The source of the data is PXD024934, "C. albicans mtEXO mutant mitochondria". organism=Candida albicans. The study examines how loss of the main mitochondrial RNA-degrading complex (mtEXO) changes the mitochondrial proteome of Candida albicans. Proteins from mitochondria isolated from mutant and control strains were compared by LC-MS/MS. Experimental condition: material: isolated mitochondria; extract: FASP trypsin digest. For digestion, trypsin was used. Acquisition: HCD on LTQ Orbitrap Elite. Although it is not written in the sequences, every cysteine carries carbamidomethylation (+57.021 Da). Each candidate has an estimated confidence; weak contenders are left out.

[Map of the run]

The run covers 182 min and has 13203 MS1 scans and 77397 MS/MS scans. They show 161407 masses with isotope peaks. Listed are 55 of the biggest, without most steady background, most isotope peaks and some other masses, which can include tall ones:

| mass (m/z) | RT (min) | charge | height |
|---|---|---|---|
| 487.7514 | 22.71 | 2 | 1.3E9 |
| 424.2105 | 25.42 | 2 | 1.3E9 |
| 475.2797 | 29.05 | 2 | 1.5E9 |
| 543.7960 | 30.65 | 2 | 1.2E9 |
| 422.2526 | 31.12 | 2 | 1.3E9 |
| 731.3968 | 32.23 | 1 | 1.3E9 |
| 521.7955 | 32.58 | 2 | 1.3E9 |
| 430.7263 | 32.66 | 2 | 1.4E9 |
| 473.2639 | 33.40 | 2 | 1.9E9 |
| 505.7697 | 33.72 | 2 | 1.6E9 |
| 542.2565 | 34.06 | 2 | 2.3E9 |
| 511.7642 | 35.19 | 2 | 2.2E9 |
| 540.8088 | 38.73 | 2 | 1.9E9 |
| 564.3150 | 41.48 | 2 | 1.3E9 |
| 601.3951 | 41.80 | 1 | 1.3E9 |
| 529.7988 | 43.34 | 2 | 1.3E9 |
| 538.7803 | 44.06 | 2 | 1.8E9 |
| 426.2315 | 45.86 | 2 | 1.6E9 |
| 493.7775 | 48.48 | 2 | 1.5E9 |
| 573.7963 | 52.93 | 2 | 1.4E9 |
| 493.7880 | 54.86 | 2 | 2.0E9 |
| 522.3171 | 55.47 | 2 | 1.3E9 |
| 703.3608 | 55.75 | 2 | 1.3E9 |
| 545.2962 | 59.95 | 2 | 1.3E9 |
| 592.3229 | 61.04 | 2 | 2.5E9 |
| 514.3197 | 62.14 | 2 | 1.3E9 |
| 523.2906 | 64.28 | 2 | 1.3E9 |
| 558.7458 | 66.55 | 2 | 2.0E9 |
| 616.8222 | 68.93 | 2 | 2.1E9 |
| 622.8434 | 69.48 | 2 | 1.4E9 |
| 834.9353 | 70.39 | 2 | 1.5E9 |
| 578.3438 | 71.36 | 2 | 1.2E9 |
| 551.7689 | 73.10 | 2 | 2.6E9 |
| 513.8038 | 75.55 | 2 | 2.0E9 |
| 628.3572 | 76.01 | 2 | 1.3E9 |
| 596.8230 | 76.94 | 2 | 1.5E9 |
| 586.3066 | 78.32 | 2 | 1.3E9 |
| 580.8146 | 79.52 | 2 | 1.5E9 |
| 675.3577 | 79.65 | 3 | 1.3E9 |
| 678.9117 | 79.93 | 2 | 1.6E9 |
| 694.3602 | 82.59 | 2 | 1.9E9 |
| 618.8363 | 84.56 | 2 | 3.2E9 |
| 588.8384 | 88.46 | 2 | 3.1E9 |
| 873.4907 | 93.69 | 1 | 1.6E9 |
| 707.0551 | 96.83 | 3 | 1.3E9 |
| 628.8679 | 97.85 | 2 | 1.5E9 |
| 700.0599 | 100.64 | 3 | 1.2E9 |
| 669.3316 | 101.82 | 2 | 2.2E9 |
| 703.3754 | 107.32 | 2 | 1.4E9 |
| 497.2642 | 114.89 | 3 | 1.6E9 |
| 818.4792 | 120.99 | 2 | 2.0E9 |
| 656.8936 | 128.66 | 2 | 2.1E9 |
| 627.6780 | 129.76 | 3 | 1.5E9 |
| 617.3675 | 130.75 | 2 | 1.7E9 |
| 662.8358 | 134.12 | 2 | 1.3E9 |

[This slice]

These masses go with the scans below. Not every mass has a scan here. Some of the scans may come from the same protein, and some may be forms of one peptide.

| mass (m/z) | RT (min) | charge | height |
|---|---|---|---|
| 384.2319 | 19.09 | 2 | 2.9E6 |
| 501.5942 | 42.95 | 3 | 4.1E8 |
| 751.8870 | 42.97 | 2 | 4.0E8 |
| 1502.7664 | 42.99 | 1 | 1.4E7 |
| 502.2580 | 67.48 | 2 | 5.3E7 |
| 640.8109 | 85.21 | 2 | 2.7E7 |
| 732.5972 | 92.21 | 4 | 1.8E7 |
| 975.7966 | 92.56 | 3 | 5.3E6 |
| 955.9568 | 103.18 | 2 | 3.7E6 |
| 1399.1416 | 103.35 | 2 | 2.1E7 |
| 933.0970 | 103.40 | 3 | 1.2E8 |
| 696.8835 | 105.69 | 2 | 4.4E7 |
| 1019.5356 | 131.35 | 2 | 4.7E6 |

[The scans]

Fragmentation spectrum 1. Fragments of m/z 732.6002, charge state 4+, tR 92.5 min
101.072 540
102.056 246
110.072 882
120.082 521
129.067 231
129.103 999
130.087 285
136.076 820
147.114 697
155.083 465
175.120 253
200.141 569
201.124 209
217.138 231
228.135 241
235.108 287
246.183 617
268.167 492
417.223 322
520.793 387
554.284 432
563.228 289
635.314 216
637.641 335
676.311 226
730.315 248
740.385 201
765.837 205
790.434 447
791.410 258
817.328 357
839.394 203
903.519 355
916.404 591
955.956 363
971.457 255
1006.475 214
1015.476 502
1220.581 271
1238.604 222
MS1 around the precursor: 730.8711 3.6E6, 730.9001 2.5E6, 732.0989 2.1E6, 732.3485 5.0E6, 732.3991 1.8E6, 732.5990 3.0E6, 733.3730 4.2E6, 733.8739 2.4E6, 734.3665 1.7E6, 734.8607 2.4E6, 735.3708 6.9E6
Potential peptides:
- KSADGNDEVVPGLLACGEAACASVHGANR at M+2: 0.90
Protein: Succinate dehydrogenase [ubiquinone] flavoprotein subunit, mitochondrial (SDH12, Q5A1E8)
What each peak is:
immonium E: 102.06
immonium H: 110.07
y1: 175.12
PGL internal: 268.17
y4: 417.22
y5: 554.28
y19+++: 637.64
y14++: 730.32
y7: 740.39
y15++: 765.84
b8: 817.33
b9: 916.40
y19++: 955.96
y9: 971.46
b10: 1015.48

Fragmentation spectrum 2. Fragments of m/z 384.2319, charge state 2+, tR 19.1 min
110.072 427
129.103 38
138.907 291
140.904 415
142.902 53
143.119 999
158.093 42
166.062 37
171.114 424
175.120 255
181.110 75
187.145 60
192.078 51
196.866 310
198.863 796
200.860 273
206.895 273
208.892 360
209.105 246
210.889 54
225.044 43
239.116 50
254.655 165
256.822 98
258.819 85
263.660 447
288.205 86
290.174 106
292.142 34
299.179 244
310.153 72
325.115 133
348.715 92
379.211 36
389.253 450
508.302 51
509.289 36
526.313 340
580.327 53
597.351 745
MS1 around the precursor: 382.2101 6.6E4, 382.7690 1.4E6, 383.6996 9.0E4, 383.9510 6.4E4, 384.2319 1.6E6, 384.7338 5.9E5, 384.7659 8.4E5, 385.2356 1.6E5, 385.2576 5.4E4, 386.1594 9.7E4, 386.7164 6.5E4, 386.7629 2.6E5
Potential peptides:
- AVAHTIR: 0.99
Protein: Succinate dehydrogenase [ubiquinone] flavoprotein subunit, mitochondrial (SDH12, Q5A1E8)
What each peak is:
immonium H: 110.07
a2: 143.12
y1-NH3: 158.09
b2: 171.11
y1: 175.12
AH-CO internal: 181.11
AH internal: 209.11
HT internal: 239.12
y4-H2O++: 254.66
y4++: 263.66
y2: 288.21
y5-H2O++: 290.17
AHT-H2O internal: 292.14
y5++: 299.18
AHT internal: 310.15
y6++: 348.72
b4: 379.21
y3: 389.25
y4-H2O: 508.30
y4-NH3: 509.29
y4: 526.31
y5-NH3: 580.33
y5: 597.35

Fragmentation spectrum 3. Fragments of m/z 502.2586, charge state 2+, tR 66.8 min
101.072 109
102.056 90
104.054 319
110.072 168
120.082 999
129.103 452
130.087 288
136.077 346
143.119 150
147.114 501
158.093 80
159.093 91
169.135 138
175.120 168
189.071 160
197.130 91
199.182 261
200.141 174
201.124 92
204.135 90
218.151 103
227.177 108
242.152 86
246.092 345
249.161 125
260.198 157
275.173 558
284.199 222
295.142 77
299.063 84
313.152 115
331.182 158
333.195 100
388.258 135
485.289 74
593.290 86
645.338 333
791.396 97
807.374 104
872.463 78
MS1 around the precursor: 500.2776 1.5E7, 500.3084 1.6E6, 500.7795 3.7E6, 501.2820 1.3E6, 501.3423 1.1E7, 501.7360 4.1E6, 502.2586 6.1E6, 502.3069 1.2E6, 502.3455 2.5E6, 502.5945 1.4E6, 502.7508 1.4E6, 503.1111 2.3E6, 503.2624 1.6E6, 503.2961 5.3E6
Potential peptides:
- MGGIPTNWK: 0.99
Protein: Succinate dehydrogenase [ubiquinone] flavoprotein subunit, mitochondrial (SDH12, Q5A1E8)
What each peak is:
immonium M: 104.05
y1-H2O: 129.10
y1-NH3: 130.09
y1: 147.11
immonium W: 159.09
b2: 189.07
b3: 246.09
PTN-H2O internal: 295.14
PTN internal: 313.15
y2: 333.20
y5: 645.34
y8: 872.46

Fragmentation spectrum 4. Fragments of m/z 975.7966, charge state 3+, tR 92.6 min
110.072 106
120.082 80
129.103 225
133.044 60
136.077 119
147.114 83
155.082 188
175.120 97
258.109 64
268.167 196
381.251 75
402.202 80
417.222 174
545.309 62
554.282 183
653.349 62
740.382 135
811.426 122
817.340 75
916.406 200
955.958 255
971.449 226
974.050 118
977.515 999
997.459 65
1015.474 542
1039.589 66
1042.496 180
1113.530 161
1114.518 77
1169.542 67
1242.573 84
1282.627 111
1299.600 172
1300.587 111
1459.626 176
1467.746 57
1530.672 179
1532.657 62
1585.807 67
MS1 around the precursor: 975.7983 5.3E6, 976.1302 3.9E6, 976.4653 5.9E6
Potential peptides:
- KSADGNDEVVPGLLACGEAACASVHGANR: 0.99
Protein: Succinate dehydrogenase [ubiquinone] flavoprotein subunit, mitochondrial (SDH12, Q5A1E8)
What each peak is:
immonium H: 110.07
immonium C(cam): 133.04
PG internal: 155.08
y1: 175.12
GEA internal: 258.11
PGL internal: 268.17
PGLL internal: 381.25
b4: 402.20
y4: 417.22
y5: 554.28
y6: 653.35
y7: 740.38
y8: 811.43
b8: 817.34
b9: 916.41
y19++: 955.96
y9: 971.45
b10-H2O: 997.46
b10: 1015.47
y10: 1042.50
y11: 1113.53
b12: 1169.54
y12: 1242.57
b13: 1282.63
y13: 1299.60
y14: 1459.63
y15: 1530.67

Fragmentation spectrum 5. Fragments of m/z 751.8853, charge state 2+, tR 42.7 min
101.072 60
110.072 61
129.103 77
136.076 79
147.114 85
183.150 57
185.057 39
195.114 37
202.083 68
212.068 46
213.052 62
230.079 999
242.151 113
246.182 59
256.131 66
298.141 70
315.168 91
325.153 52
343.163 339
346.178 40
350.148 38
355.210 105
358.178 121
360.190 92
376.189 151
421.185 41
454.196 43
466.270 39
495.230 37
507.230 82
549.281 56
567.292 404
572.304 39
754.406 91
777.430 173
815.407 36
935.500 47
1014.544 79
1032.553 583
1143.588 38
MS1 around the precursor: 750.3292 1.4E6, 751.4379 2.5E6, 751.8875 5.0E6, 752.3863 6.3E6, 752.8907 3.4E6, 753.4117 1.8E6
Potential peptides:
- DNLQPGTPIPDHAK: 0.99
Protein: Succinate dehydrogenase [ubiquinone] flavoprotein subunit, mitochondrial (SDH12, Q5A1E8)
What each peak is:
immonium Q: 101.07
immonium H: 110.07
y1-H2O: 129.10
y1: 147.11
a2: 202.08
b2-H2O: 212.07
b2-NH3: 213.05
b2: 230.08
LQ internal: 242.15
PGT internal: 256.13
a3: 315.17
b3-H2O: 325.15
b3: 343.16
PDH internal: 350.15
y3: 355.21
PDHA internal: 421.19
b4-NH3: 454.20
PGTPI internal: 466.27
y5-H2O: 549.28
y5: 567.29
y7: 777.43
y9: 935.50
y10-H2O: 1014.54
y10: 1032.55
y11-NH3: 1143.59

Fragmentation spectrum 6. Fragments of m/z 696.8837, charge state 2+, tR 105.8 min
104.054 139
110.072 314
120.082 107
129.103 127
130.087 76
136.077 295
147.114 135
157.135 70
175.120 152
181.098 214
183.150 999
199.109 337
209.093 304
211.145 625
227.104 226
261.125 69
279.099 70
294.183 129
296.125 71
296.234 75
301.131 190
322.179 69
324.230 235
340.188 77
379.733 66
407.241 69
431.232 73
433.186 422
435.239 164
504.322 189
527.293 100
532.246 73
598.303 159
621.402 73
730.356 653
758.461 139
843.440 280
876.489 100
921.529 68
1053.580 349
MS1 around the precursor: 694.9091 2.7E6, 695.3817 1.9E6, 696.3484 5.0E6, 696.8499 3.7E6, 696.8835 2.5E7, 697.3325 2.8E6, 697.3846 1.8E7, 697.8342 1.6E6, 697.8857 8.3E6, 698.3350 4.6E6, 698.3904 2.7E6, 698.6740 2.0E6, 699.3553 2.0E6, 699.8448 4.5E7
Potential peptides:
- EPIPILPTVHYN: 0.99
Protein: Succinate dehydrogenase [ubiquinone] flavoprotein subunit, mitochondrial (SDH12, Q5A1E8)
What each peak is:
immonium H: 110.07
immonium Y: 136.08
PI-CO internal: 183.15
a2: 199.11
b2-H2O: 209.09
PI internal: 211.15
b2: 227.10
y2-NH3: 279.10
y2: 296.13
HY internal: 301.13
b3-H2O: 322.18
IPI internal: 324.23
b3: 340.19
y3: 433.19
PTVH internal: 435.24
y9++: 527.29
PTVHY internal: 598.30
PILPTV internal: 621.40
y6: 730.36
y7: 843.44
y9: 1053.58

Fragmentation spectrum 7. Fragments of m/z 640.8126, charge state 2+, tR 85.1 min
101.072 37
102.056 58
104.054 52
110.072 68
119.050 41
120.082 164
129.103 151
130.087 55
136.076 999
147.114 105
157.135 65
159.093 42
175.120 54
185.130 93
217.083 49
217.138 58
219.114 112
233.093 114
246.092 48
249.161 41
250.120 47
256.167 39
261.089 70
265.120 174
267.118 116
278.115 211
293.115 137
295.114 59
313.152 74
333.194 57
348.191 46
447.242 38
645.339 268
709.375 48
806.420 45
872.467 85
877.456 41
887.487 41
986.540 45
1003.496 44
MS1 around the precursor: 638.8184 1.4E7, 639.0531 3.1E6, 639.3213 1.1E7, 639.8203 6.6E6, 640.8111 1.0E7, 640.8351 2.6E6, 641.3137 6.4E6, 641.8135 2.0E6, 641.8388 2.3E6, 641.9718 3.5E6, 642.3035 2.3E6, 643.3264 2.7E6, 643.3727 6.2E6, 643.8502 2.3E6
Against scan 3, the neutral mass is about 277.11 Da heavier. Recurring here: that scan's y1, y2, y5 and y8.
Potential peptides:
- YNMGGIPTNWK: 0.99
Protein: Succinate dehydrogenase [ubiquinone] flavoprotein subunit, mitochondrial (SDH12, Q5A1E8)
What each peak is:
immonium M: 104.05
y1-H2O: 129.10
y1-NH3: 130.09
immonium Y: 136.08
y1: 147.11
immonium W: 159.09
NM internal: 246.09
a2: 250.12
b2-NH3: 261.09
b2: 278.12
PTN internal: 313.15
y2: 333.19
y3: 447.24
y5: 645.34
y8: 872.47

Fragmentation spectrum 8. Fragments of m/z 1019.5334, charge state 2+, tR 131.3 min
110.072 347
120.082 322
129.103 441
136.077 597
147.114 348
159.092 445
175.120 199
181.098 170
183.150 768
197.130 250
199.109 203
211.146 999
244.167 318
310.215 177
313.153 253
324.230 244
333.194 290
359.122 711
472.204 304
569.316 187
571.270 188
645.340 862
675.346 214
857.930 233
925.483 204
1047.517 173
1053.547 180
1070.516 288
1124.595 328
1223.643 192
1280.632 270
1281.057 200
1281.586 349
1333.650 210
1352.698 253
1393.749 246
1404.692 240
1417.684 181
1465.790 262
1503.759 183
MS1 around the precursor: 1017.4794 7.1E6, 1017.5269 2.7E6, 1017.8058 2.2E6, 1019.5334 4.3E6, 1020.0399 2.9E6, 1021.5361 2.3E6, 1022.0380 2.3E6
Compared with scan 7, the neutral mass is about 757.44 Da heavier. The peaks in common include scan 7's y1, y2 and y5.
Potential peptides:
- PILPTVHYNMGGIPTNWK: 0.90
Protein: Succinate dehydrogenase [ubiquinone] flavoprotein subunit, mitochondrial (SDH12, Q5A1E8)
What each peak is:
immonium H: 110.07
y1-H2O: 129.10
immonium Y: 136.08
y1: 147.11
immonium W: 159.09
PT-H2O internal: 181.10
a2: 183.15
PT internal: 199.11
b2: 211.15
PTN internal: 313.15
b3: 324.23
y2: 333.19
y5: 645.34
y15++: 857.93
b11: 1223.64
b13: 1393.75
y12: 1417.68

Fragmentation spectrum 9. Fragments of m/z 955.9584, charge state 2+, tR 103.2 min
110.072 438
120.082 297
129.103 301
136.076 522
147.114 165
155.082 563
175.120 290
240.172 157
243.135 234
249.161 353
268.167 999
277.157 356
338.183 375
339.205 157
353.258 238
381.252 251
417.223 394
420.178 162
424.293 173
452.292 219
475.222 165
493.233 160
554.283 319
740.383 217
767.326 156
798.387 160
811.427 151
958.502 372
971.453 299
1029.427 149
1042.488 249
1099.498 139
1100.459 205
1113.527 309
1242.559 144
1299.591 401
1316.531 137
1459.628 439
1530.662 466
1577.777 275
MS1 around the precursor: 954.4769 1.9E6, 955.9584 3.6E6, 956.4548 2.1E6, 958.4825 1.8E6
Relative to scan 4, the neutral mass is about 1014.47 Da lighter. Shared peaks include that scan's y7, y8, y9, y10, y11, y13, y14 and y15. Shifted by that mass: scan 4's b12 to 155.08 (b2 here), b13 to 268.17 (b3 here).
Potential peptides:
- PGLLACGEAACASVHGANR: 0.99
Protein: Succinate dehydrogenase [ubiquinone] flavoprotein subunit, mitochondrial (SDH12, Q5A1E8)
What each peak is:
immonium H: 110.07
b2: 155.08
y1: 175.12
a3: 240.17
b3: 268.17
a4: 353.26
b4: 381.25
y4: 417.22
a5: 424.29
b5: 452.29
y5: 554.28
y7: 740.38
b8: 798.39
y8: 811.43
y9: 971.45
y10: 1042.49
y11: 1113.53
y13: 1299.59
y14: 1459.63
y15: 1530.66

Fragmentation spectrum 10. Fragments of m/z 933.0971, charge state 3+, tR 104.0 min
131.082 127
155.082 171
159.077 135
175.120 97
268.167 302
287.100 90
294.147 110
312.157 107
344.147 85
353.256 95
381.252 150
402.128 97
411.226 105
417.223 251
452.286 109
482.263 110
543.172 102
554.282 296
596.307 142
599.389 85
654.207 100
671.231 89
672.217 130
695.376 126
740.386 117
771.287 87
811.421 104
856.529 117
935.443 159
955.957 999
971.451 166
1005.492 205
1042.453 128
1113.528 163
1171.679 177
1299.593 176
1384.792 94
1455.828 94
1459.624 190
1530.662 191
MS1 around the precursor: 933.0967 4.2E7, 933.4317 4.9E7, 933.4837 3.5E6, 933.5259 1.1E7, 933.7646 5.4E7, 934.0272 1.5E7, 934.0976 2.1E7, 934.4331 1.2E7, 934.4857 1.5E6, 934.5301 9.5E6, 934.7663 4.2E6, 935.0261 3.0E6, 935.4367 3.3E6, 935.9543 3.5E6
Relative to scan 4, this peptide measures about 128.10 Da lighter. Shared peaks include that scan's y7, y8, y9, y11, y13, y14, y15 and y19++.
Potential peptides:
- SADGNDEVVPGLLACGEAACASVHGANR: 0.90
Protein: Succinate dehydrogenase [ubiquinone] flavoprotein subunit, mitochondrial (SDH12, Q5A1E8)
What each peak is:
a2: 131.08
PG internal: 155.08
b2: 159.08
y1: 175.12
PGL internal: 268.17
DGN internal: 287.10
DEV internal: 344.15
PGLL internal: 381.25
DGND internal: 402.13
y4: 417.22
PGLLA internal: 452.29
b6-NH3: 543.17
y5: 554.28
b7-H2O: 671.23
b7-NH3: 672.22
y7: 740.39
b8-NH3: 771.29
y8: 811.42
y19++: 955.96
y9: 971.45
y20++: 1005.49
y11: 1113.53
y13: 1299.59
y14: 1459.62
y15: 1530.66

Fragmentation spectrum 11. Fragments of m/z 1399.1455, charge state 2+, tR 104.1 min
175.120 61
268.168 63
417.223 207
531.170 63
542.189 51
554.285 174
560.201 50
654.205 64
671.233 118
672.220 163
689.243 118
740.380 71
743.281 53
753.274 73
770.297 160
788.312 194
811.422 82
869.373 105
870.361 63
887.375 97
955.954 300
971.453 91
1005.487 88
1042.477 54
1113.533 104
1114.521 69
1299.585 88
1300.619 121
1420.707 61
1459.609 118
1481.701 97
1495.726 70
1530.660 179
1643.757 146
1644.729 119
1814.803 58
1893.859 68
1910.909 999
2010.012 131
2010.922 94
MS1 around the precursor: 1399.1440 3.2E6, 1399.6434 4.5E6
Same neutral mass as scan 10, in a different charge state and at about the same time. The peaks in common include scan 10's y8, y9, y11, y13, y14, y15, y19++ and y20++.
Potential peptides:
- SADGNDEVVPGLLACGEAACASVHGANR: 0.99
Protein: Succinate dehydrogenase [ubiquinone] flavoprotein subunit, mitochondrial (SDH12, Q5A1E8)
What each peak is:
y1: 175.12
PGL internal: 268.17
y4: 417.22
b6-H2O: 542.19
y5: 554.29
b6: 560.20
b7-H2O: 671.23
b7-NH3: 672.22
b7: 689.24
y7: 740.38
b8-H2O: 770.30
b8: 788.31
y8: 811.42
b9-H2O: 869.37
b9-NH3: 870.36
b9: 887.38
y19++: 955.95
y9: 971.45
y20++: 1005.49
y10: 1042.48
y11: 1113.53
y13: 1299.59
y14: 1459.61
y15: 1530.66
y16: 1643.76
y19-NH3: 1893.86
y19: 1910.91
y20: 2010.01

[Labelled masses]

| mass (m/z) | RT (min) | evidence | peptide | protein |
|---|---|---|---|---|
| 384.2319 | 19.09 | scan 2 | AVAHTIR | SDH12 |
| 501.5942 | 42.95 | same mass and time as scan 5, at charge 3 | DNLQPGTPIPDHAK | SDH12 |
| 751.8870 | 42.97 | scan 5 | DNLQPGTPIPDHAK | SDH12 |
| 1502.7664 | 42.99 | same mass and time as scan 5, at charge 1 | DNLQPGTPIPDHAK | SDH12 |
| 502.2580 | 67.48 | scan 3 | MGGIPTNWK | SDH12 |
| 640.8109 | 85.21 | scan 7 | YNMGGIPTNWK | SDH12 |
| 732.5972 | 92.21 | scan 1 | KSADGNDEVVPGLLACGEAACASVHGANR at M+2 | SDH12 |
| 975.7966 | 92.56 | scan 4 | KSADGNDEVVPGLLACGEAACASVHGANR | SDH12 |
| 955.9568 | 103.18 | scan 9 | PGLLACGEAACASVHGANR | SDH12 |
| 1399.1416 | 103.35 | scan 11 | SADGNDEVVPGLLACGEAACASVHGANR | SDH12 |
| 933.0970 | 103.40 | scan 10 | SADGNDEVVPGLLACGEAACASVHGANR | SDH12 |
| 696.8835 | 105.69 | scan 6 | EPIPILPTVHYN | SDH12 |
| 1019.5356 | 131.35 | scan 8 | PILPTVHYNMGGIPTNWK | SDH12 |

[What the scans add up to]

- Scans 1, 2, 3, 4, 5, 6, 7, 8, 9, 10 and 11: 9 peptides of Succinate dehydrogenase [ubiquinone] flavoprotein subunit, mitochondrial (SDH12, Q5A1E8). These scans cover residues 391-411, 417-445 and 460-480 of its 641 residues.